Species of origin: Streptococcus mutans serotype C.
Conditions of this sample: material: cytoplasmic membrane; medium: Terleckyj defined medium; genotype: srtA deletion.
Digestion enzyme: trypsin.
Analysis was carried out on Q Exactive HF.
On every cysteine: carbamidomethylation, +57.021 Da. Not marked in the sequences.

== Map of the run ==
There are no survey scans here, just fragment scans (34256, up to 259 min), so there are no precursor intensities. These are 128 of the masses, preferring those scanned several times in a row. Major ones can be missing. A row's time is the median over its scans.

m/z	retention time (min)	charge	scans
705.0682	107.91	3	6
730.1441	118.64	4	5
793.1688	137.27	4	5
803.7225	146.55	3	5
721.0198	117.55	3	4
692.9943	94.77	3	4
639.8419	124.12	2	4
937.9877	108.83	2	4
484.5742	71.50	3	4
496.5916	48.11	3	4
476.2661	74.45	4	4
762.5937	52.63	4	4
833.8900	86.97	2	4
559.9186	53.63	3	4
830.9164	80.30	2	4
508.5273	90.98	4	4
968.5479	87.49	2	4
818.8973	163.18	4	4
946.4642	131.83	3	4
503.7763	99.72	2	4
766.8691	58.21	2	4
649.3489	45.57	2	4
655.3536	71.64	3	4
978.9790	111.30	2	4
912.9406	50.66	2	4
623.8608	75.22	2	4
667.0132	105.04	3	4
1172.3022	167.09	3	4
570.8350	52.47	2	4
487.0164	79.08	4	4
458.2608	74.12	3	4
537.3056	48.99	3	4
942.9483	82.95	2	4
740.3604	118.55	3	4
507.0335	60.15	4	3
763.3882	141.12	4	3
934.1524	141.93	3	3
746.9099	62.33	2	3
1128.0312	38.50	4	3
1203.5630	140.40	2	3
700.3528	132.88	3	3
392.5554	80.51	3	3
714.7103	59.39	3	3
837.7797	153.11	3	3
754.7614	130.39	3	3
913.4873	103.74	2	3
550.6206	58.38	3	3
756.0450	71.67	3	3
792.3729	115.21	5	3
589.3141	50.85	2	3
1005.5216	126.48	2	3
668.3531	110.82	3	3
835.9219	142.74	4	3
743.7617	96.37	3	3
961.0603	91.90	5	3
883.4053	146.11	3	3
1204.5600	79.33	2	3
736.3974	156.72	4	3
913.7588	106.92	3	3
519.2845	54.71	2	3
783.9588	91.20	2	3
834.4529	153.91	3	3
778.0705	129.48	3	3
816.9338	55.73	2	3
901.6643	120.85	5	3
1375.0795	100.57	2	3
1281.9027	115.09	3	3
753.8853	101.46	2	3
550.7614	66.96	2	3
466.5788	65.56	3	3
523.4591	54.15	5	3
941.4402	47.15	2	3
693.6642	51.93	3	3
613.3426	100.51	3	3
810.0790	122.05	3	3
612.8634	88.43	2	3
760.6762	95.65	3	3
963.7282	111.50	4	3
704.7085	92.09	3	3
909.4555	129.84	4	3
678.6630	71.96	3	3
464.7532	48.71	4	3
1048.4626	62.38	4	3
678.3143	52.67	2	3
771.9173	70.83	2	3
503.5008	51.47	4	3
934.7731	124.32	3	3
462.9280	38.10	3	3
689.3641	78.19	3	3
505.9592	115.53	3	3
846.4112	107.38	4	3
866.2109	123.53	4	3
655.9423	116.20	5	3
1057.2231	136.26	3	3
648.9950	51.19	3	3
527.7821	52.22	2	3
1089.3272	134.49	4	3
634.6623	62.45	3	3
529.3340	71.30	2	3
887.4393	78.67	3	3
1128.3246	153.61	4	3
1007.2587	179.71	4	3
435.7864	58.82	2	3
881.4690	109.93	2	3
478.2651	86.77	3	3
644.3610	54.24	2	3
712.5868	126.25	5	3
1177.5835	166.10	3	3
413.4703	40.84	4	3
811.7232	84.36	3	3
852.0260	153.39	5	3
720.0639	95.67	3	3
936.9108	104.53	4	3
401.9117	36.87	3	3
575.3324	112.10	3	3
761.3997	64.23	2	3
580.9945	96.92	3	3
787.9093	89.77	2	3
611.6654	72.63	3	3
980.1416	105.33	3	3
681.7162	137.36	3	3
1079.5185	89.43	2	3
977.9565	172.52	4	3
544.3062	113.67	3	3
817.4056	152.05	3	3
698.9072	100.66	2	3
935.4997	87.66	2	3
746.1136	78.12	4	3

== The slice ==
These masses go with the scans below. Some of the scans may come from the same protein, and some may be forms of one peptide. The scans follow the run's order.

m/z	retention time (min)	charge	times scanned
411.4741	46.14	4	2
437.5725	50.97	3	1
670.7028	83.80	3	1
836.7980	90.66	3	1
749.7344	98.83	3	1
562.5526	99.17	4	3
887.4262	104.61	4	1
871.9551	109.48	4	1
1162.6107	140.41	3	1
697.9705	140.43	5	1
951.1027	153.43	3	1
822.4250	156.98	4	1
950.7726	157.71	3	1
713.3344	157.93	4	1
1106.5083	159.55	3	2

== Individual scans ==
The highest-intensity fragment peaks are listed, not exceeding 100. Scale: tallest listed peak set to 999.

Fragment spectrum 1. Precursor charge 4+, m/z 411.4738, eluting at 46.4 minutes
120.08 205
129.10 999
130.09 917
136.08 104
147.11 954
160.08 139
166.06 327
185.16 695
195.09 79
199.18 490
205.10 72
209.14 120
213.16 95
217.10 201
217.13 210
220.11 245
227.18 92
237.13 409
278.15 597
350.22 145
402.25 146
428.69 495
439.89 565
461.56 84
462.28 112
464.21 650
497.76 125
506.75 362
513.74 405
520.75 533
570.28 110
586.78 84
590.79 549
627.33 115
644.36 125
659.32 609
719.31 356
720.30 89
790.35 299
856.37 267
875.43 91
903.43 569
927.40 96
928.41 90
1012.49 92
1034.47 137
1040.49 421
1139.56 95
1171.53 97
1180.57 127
Matches:
#1 IIVHGENRFDALMK (prob. 99%)
From: Biotin carboxylase (accC, Q8DSN9)
Ions assigned: {"y_1-H2O": 129.10, "y_1": 147.11, "y_1-NH3": 130.09, "y_11²⁺": 659.32, "y_2": 278.15, "y_11³⁺": 439.89, "y_10²⁺": 590.79, "a_2": 199.18, "F immonium": 120.08, "IVH internal": 350.22, "y_10": 1180.57, "y_8²⁺": 497.76, "y_4": 462.28, "b_2": 227.18}

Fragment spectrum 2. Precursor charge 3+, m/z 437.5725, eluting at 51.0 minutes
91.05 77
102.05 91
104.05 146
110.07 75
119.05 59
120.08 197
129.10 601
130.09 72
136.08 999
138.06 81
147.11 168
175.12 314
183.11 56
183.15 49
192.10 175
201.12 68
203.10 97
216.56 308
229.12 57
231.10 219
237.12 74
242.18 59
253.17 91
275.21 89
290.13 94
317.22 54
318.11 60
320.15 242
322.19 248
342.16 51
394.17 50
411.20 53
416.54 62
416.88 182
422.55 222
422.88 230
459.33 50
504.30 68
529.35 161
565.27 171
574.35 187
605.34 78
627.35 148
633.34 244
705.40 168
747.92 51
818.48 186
Matches:
#1 YTEVLMDAIKK (prob. 99%)
From: BglB (bglB, Q9KJ79)
Ions assigned: {"Y immonium": 136.08, "y_1-H2O": 129.10, "y_5": 574.35, "y_7": 818.48, "y_1": 147.11, "y_6": 705.40, "M immonium": 104.05, "E immonium": 102.05, "y_2": 275.21, "a_2": 237.12, "y_1-NH3": 130.09, "MDA internal": 318.11, "b_3": 394.17, "y_4": 459.33}

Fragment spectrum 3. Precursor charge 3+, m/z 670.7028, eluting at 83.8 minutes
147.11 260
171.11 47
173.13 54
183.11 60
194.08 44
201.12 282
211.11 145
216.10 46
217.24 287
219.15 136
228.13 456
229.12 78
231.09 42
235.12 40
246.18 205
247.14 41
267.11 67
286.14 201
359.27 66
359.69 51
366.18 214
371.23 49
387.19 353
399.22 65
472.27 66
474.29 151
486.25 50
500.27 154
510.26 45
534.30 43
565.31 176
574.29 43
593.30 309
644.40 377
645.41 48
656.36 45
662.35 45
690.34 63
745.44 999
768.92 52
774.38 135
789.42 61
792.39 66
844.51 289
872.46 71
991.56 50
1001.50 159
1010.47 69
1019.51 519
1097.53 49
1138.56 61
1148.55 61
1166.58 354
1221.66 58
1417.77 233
Matches:
#1 VQVEHPVTEFVTGIDIVK (prob. 99%)
From: Biotin carboxylase (accC, Q8DSN9)
Ions assigned: {"y_7": 745.44, "b_9": 1019.51, "b_2": 228.13, "y_6": 644.40, "b_10": 1166.58, "TGID internal": 387.19, "b_5": 593.30, "y_8": 844.51, "VT internal": 201.12, "y_1": 147.11, "VEH internal": 366.18, "y_2": 246.18, "GID internal": 286.14, "a_5": 565.31, "b_9-H2O": 1001.50, "y_4": 474.29, "b_2-NH3": 211.11, "FV-CO internal": 219.15, "VE internal": 229.12, "b_8-H2O": 872.46, "EH internal": 267.11, "y_3": 359.27, "GIDI internal": 399.22, "b_7": 789.42, "VT-H2O internal": 183.11, "y_11": 1221.66, "VT-CO internal": 173.13, "y_14-H2O²⁺": 768.92, "VTGI internal": 371.23, "GI internal": 171.11, "b_9²⁺": 510.26, "TE internal": 231.09, "FV internal": 247.14, "HP internal": 235.12}

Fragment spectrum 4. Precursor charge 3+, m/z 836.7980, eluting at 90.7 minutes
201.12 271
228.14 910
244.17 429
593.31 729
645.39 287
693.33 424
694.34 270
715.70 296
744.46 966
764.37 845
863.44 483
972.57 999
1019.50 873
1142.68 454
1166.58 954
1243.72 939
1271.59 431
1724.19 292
Against scan 3, the neutral mass is about 498.29 Da heavier. The peaks in common include that scan's b_2, b_5, b_9 and b_10. Shifted by that mass: that scan's y_1 to 645.39 (y_5 here), y_2 to 744.46 (y_6 here), y_4 to 972.57 (y_8 here), y_6 to 1142.68 (y_10 here), y_7 to 1243.72 (y_11 here).
Matches:
#1 VQVEHPVTEFVTGIDIVKEQIK (prob. 90%)
From: Biotin carboxylase (accC, Q8DSN9)
Ions assigned: {"y_8": 972.57, "y_6": 744.46, "b_10": 1166.58, "y_11": 1243.72, "b_2": 228.14, "b_9": 1019.50, "b_5": 593.31, "y_10": 1142.68, "y_5": 645.39, "VT internal": 201.12}

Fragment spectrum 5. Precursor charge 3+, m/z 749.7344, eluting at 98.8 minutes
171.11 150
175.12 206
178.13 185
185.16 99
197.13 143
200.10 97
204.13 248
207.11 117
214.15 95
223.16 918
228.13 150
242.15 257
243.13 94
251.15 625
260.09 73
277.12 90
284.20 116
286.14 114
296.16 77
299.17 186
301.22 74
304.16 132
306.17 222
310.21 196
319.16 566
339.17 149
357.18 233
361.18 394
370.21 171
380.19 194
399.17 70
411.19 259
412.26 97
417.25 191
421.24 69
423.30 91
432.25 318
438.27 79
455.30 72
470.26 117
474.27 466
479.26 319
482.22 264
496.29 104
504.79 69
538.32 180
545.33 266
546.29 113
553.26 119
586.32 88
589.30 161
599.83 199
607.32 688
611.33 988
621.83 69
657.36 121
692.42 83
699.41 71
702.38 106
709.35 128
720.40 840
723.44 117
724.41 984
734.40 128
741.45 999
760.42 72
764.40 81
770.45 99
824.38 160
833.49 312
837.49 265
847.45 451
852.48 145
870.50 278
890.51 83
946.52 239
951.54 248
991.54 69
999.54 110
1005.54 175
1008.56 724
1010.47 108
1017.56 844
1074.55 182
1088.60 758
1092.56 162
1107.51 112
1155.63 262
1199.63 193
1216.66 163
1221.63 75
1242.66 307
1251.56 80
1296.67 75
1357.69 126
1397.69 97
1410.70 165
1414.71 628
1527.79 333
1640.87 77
Matches:
#1 HIEVQILGDSFGNIIHLGER (prob. 99%)
From: Biotin carboxylase (accC, Q8DSN9)
Ions assigned: {"y_5": 611.33, "y_6": 724.41, "a_2": 223.16, "b_6": 720.40, "y_9": 1008.56, "b_5": 607.32, "y_13": 1414.71, "b_2": 251.15, "y_4": 474.27, "y_3": 361.18, "y_14": 1527.79, "b_4": 479.26, "b_7": 833.49, "y_11": 1242.66, "y_7": 837.49, "y_10": 1155.63, "QI internal": 242.15, "y_8": 951.54, "EVQ internal": 357.18, "y_5²⁺": 306.17, "y_1": 175.12, "b_3": 380.19, "b_7²⁺": 417.25, "b_10-H2O": 1074.55, "b_9": 1005.54, "b_13": 1410.70, "b_10": 1092.56, "VQ internal": 228.13, "EVQ-H2O internal": 339.17, "y_2": 304.16, "y_12": 1357.69, "IEVQ internal": 470.26, "LGD internal": 286.14, "y_13-NH3": 1397.69, "QI-CO internal": 214.15, "IE internal": 243.13, "b_8": 890.51, "y_14²⁺": 764.40, "y_15": 1640.87, "b_11-H2O": 1221.63, "b_12": 1296.67, "GDS internal": 260.09, "y_9²⁺": 504.79, "y_11²⁺": 621.83}
Another precursor seems to contribute: LGIQAFEPVLIDGK (2+), giving b_2 171.11, y_2 204.13, b_3 284.20, y_3 319.16, b_4 412.26, y_4 432.25, y_5 545.33, y_7 741.45, y_8 870.50, y_9 1017.56, y_10 1088.60, y_11 1216.66

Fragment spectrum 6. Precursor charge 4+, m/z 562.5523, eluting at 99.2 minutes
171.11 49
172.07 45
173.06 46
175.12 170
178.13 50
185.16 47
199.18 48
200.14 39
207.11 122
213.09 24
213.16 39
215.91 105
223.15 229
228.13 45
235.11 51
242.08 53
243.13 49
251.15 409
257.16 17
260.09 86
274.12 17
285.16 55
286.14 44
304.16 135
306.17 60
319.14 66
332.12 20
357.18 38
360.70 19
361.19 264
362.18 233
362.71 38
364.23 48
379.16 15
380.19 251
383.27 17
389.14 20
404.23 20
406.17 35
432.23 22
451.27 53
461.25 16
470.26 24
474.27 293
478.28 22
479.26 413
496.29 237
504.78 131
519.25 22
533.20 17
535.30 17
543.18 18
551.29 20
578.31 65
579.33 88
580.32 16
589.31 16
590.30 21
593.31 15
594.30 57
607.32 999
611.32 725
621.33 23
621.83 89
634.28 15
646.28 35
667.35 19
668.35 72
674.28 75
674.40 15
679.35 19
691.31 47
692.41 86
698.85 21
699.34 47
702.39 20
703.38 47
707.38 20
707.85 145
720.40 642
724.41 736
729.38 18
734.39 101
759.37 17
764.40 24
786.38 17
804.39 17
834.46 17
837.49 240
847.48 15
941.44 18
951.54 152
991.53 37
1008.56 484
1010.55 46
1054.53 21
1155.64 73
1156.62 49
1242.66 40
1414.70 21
The same neutral mass as scan 5, at another charge and at about the same time. Recurring here: scan 5's y_7, y_8, y_9, y_9²⁺, y_11, y_11²⁺, y_13 and y_14²⁺.
Matches:
#1 HIEVQILGDSFGNIIHLGER (prob. 99%)
From: Biotin carboxylase (accC, Q8DSN9)
Ions assigned: {"b_5": 607.32, "y_6": 724.41, "y_5": 611.32, "b_6": 720.40, "y_9": 1008.56, "b_4": 479.26, "b_2": 251.15, "y_4": 474.27, "y_3": 361.19, "b_3": 380.19, "y_7": 837.49, "b_3-H2O": 362.18, "a_2": 223.15, "y_1": 175.12, "y_8": 951.54, "y_13²⁺": 707.85, "y_2": 304.16, "y_9²⁺": 504.78, "SF-CO internal": 207.11, "y_11²⁺": 621.83, "a_5": 579.33, "a_6": 692.41, "GDS internal": 260.09, "FGN internal": 319.14, "y_10²⁺": 578.31, "y_5²⁺": 306.17, "y_5-NH3": 594.30, "GNI internal": 285.16, "GDS-H2O internal": 242.08, "a_4": 451.27, "SF internal": 235.11, "LG internal": 171.11, "IE internal": 243.13, "IIH internal": 364.23, "y_13-NH3²⁺": 699.34, "GD internal": 173.06, "VQ internal": 228.13, "GN internal": 172.07, "LGD internal": 286.14, "y_11": 1242.66, "VQ-CO internal": 200.14, "EVQ internal": 357.18, "y_6²⁺": 362.71, "y_9-NH3": 991.53, "SFGN internal": 406.17, "y_14²⁺": 764.40, "IEVQ internal": 470.26, "NIIH internal": 478.28, "FGNI internal": 432.23, "y_13-H2O²⁺": 698.85, "y_13": 1414.70, "y_6-NH3": 707.38, "b_6-H2O": 702.39, "b_6²⁺": 360.70, "y_12²⁺": 679.35, "b_5-H2O": 589.31, "b_4-H2O": 461.25, "y_5-H2O": 593.31}

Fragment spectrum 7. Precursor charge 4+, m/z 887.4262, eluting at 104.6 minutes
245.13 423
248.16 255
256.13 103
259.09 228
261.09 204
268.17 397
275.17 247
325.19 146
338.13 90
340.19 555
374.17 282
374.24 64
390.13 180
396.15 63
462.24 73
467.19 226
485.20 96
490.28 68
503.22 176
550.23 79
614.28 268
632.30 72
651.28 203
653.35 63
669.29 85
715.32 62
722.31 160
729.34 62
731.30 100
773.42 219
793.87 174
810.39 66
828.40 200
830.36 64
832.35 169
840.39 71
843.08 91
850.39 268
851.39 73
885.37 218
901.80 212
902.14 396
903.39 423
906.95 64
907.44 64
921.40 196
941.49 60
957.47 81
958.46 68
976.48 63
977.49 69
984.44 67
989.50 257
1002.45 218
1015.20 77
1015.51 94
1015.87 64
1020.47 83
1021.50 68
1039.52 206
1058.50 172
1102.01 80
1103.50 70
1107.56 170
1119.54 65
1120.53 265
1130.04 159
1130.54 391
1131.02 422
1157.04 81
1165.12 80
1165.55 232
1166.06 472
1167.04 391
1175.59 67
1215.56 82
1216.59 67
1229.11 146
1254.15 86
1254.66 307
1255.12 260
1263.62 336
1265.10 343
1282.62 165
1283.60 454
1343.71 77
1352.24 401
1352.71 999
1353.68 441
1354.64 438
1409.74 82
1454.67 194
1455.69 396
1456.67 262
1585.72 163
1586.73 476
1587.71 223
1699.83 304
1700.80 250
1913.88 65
Matches: no reliable match

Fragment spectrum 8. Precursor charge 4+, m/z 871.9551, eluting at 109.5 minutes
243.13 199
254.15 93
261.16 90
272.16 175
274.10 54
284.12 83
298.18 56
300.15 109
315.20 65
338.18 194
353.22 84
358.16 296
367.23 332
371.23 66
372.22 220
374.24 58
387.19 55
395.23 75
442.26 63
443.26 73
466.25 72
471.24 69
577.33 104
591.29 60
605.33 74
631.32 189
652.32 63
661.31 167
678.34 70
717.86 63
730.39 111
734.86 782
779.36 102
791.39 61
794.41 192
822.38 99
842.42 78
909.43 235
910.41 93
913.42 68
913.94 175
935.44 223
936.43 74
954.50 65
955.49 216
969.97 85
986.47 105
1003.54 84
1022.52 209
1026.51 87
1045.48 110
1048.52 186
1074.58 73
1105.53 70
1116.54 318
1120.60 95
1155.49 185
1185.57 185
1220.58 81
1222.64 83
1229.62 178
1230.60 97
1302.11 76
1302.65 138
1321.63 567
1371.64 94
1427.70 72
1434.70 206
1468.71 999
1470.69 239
Matches:
#1 ELGIVTVAVYSEADKESLHTLLADEAVCVGPAK (prob. 90%)
From: Biotin carboxylase (accC, Q8DSN9)
Ions assigned: {"y_11": 1116.54, "y_4": 372.22, "y_18²⁺": 955.49, "b_2": 243.13, "y_6": 631.32, "y_12": 1229.62, "a_3": 272.16, "y_7": 730.39, "y_10": 1045.48, "b_3": 300.15, "b_4-H2O": 395.23, "y_27-H2O²⁺": 1427.70, "y_3": 315.20, "y_3-NH3": 298.18}

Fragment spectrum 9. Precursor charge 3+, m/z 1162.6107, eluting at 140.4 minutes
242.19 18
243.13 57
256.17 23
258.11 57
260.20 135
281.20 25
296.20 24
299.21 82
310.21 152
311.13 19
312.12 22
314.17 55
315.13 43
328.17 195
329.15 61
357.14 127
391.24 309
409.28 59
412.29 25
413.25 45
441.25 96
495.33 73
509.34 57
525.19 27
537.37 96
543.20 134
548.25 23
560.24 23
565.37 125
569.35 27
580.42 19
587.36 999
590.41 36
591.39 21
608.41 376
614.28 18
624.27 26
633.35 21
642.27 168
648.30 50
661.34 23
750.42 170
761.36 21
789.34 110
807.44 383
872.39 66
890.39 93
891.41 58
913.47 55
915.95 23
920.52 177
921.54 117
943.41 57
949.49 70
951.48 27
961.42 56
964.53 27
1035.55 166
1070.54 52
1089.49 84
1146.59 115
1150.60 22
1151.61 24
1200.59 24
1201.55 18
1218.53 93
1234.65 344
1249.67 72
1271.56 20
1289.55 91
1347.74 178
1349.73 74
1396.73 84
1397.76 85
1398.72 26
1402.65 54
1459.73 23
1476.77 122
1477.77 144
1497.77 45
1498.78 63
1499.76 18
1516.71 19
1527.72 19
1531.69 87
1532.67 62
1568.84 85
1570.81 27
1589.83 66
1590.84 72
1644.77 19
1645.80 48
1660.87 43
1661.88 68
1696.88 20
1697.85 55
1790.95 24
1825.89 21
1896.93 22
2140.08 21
Matches:
#1 AKVPVIPGSDGEVFTAQEALEIAQDIGYPVMLK (prob. 99%)
From: Biotin carboxylase (accC, Q8DSN9)
Ions assigned: {"y_5": 587.36, "y_7": 807.44, "b_6": 608.41, "y_11": 1234.65, "y_3": 391.24, "PVM internal": 328.17, "y_12": 1347.74, "y_8": 920.52, "y_6": 750.42, "y_9": 1035.55, "PVI internal": 310.21, "y_13 M+1": 1477.77, "y_2": 260.20, "PGSDGE internal": 543.20, "PGSD internal": 357.14, "y_13": 1476.77, "y_10-NH3": 1146.59, "PVML internal": 441.25, "b_16": 1568.84, "b_14": 1396.73, "b_3": 299.21, "b_5": 495.33, "b_13": 1249.67, "y_15 M+1": 1661.88, "b_29²⁺": 1498.78, "AQE internal": 329.15, "VPVI internal": 409.28, "LE internal": 243.13, "QE internal": 258.11, "b_18²⁺": 913.47, "EAL internal": 314.17, "b_15": 1497.77, "y_15": 1660.87, "AQD internal": 315.13, "b_6-H2O": 590.41, "b_10": 964.53, "b_3-H2O": 281.20, "b_6-NH3²⁺": 296.20, "y_13-NH3": 1459.73, "b_12": 1150.60, "b_6-NH3": 591.39, "b_17": 1696.88, "AQE-H2O internal": 311.13, "a_6": 580.42, "y_2-H2O": 242.19}

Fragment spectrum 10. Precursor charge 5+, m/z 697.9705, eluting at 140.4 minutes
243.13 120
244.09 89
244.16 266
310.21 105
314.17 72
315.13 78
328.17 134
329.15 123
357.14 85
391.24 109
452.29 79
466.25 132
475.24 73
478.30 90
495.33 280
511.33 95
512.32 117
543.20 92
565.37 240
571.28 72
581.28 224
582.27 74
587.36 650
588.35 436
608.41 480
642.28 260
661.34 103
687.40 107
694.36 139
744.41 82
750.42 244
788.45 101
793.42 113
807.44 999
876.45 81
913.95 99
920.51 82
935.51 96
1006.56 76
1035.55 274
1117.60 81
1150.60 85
The same neutral mass as scan 9, in a different charge state and at about the same time. The peaks in common include that scan's b_6, b_12, y_3, y_5, y_6, y_7, y_8 and y_9.
Matches:
#1 AKVPVIPGSDGEVFTAQEALEIAQDIGYPVMLK (prob. 90%)
From: Biotin carboxylase (accC, Q8DSN9)
Ions assigned: {"y_7": 807.44, "y_5": 587.36, "b_6": 608.41, "b_5": 495.33, "y_9": 1035.55, "y_6": 750.42, "precursor-H2O⁵⁺": 694.36, "PVM internal": 328.17, "AQE internal": 329.15, "LE internal": 243.13, "y_3": 391.24, "PVI internal": 310.21, "PGSDGE internal": 543.20, "b_5-NH3": 478.30, "QD internal": 244.09, "PGSD internal": 357.14, "b_12": 1150.60, "y_8": 920.51, "b_22-H2O²⁺": 1117.60, "AQD internal": 315.13, "EAL internal": 314.17}

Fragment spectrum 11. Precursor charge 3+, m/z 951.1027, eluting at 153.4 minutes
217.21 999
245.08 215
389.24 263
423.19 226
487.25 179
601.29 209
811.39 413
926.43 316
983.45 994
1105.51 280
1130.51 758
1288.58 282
Matches:
#1 EDLTAAFESASQEALSAFGN[Deamidated]GAMYLEK (prob. 90%)
From: Biotin carboxylase (accC, Q8DSN9)
Ions assigned: {"y_9": 983.45, "y_10": 1130.51, "y_7": 811.39, "y_8": 926.43, "y_12": 1288.58, "y_3": 389.24, "b_2": 245.08, "b_6": 601.29}

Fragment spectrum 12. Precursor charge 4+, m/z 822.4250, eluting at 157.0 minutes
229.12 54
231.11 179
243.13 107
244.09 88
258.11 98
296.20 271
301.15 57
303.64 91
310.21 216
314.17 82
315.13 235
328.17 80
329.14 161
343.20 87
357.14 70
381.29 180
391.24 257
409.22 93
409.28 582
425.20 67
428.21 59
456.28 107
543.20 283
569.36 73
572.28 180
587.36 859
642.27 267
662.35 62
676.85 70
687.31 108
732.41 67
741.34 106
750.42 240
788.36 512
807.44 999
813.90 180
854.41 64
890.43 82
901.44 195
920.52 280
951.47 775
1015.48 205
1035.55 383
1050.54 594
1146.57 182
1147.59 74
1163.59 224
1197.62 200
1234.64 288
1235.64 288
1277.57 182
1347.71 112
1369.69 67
Relative to scan 9, this peptide measures about 199.14 Da lighter. Recurring here: scan 9's y_3, y_5, y_6, y_7, y_8, y_9 and y_11. Moved by the same mass: that scan's b_5 to 296.20 (b_3 here), b_6 to 409.28 (b_4 here), b_12 to 951.47 (b_10 here), b_13 to 1050.54 (b_11 here), b_16 to 1369.69 (b_14 here).
Matches:
#1 VPVIPGSDGEVFTAQEALEIAQDIGYPVMLK (prob. 99%)
From: Biotin carboxylase (accC, Q8DSN9)
Ions assigned: {"y_7": 807.44, "y_5": 587.36, "b_10": 951.47, "b_11": 1050.54, "b_4": 409.28, "y_9": 1035.55, "y_11": 1234.64, "y_11 M+1": 1235.64, "PGSDGE internal": 543.20, "y_8": 920.52, "b_3": 296.20, "y_3": 391.24, "y_6": 750.42, "AQD internal": 315.13, "y_10": 1163.59, "PVI internal": 310.21, "b_12": 1197.62, "y_10-NH3": 1146.57, "a_4": 381.29, "AQE internal": 329.14, "LE internal": 243.13, "QE internal": 258.11, "QD internal": 244.09, "EAL internal": 314.17, "PVM internal": 328.17, "PGSD internal": 357.14, "b_14": 1369.69, "TAQ internal": 301.15, "EV internal": 229.12}

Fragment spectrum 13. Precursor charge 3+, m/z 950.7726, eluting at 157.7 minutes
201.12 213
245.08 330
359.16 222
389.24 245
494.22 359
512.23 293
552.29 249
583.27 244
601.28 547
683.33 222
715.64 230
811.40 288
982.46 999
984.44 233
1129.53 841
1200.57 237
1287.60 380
Compared with scan 11, this peptide measures about 0.99 Da lighter. The peaks in common include scan 11's b_2, b_6, y_3 and y_7. Moved by the same mass: scan 11's y_9 to 982.46, y_10 to 1129.53, y_12 to 1287.60.
Matches:
#1 EDLTAAFESASQEALSAFGNGAMYLEK (prob. 90%)
From: Biotin carboxylase (accC, Q8DSN9)
Ions assigned: {"y_9": 982.46, "y_10": 1129.53, "b_6": 601.28, "y_12": 1287.60, "b_2": 245.08, "b_5-H2O": 512.23, "y_7": 811.40, "y_4": 552.29, "y_3": 389.24, "b_6-H2O": 583.27, "y_11": 1200.57, "y_5": 683.33, "LS internal": 201.12}

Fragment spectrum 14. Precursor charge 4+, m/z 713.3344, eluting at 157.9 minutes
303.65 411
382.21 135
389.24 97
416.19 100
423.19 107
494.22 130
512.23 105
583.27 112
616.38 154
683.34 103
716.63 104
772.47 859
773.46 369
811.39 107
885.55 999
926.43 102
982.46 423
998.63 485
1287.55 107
The same neutral mass as scan 13, in a different charge state and at about the same time. The peaks in common include that scan's y_3, y_5, y_7 and y_9.
Matches:
#1 EDLTAAFESASQEALSAFGNGAMYLEK (prob. 60%)
From: Biotin carboxylase (accC, Q8DSN9), if the peptide is right
Ions assigned: {"y_9": 982.46, "b_6-H2O": 583.27, "y_7": 811.39, "b_5-H2O": 512.23, "y_5": 683.34, "y_3": 389.24}
Another precursor seems to contribute: LGANAILGVSIAVAR (2+), giving y_6 616.38, y_8 772.47, y_9 885.55, y_10 998.63

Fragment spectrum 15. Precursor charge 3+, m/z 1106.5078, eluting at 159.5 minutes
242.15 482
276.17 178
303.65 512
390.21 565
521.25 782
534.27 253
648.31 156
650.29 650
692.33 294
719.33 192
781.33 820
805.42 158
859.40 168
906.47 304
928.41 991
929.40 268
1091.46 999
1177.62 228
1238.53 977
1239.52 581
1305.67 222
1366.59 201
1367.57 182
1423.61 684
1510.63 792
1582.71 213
Matches:
#1 AVAYENAGTIEFLLDEASGQFYFMEMNTR (prob. 90%)
From: Biotin carboxylase (accC, Q8DSN9)
Ions assigned: {"y_8": 1091.46, "y_7": 928.41, "y_9": 1238.53, "y_6": 781.33, "y_12": 1510.63, "y_4": 521.25, "y_11": 1423.61, "y_5": 650.29, "y_3": 390.21, "b_3": 242.15, "y_10": 1366.59, "b_7": 719.33, "y_2": 276.17, "b_9-H2O": 859.40}

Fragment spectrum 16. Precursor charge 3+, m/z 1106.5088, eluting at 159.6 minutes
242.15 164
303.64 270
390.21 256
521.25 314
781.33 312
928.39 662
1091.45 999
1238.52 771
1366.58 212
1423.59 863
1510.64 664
The same precursor as scan 15 and at about the same time. Recurring here: scan 15's y_3, y_4, y_6, y_8, y_9, y_10, y_11 and y_12.
Matches:
#1 AVAYENAGTIEFLLDEASGQFYFMEMNTR (prob. 90%)
From: Biotin carboxylase (accC, Q8DSN9)
Ions assigned: {"y_8": 1091.45, "y_11": 1423.59, "y_9": 1238.52, "y_12": 1510.64, "y_7": 928.39, "y_4": 521.25, "y_6": 781.33, "y_3": 390.21, "y_10": 1366.58, "b_3": 242.15}

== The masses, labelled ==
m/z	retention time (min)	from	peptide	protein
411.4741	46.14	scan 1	IIVHGENRFDALMK	accC
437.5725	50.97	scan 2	YTEVLMDAIKK	bglB
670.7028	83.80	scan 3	VQVEHPVTEFVTGIDIVK	accC
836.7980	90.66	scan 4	VQVEHPVTEFVTGIDIVKEQIK	accC
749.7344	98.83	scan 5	HIEVQILGDSFGNIIHLGER	accC
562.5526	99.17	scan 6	HIEVQILGDSFGNIIHLGER	accC
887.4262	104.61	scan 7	no label	-
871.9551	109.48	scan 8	ELGIVTVAVYSEADKESLHTLLADEAVCVGPAK	accC
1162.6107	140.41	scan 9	AKVPVIPGSDGEVFTAQEALEIAQDIGYPVMLK	accC
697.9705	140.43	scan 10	AKVPVIPGSDGEVFTAQEALEIAQDIGYPVMLK	accC
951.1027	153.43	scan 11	EDLTAAFESASQEALSAFGN[Deamidated]GAMYLEK	accC
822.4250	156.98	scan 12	VPVIPGSDGEVFTAQEALEIAQDIGYPVMLK	accC
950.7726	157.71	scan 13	EDLTAAFESASQEALSAFGNGAMYLEK	accC
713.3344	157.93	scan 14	EDLTAAFESASQEALSAFGNGAMYLEK (uncertain)	accC, if the peptide is right
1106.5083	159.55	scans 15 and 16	AVAYENAGTIEFLLDEASGQFYFMEMNTR	accC

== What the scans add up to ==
- Scans 1, 3, 4, 5, 6, 8, 9, 10, 11, 12, 13, 15 and 16: 9 peptides of Biotin carboxylase (accC, Q8DSN9). These scans cover residues 23-55, 126-158, 175-201, 208-227, 265-315 and 391-404 of its 456 residues. Scan 14 may belong here too.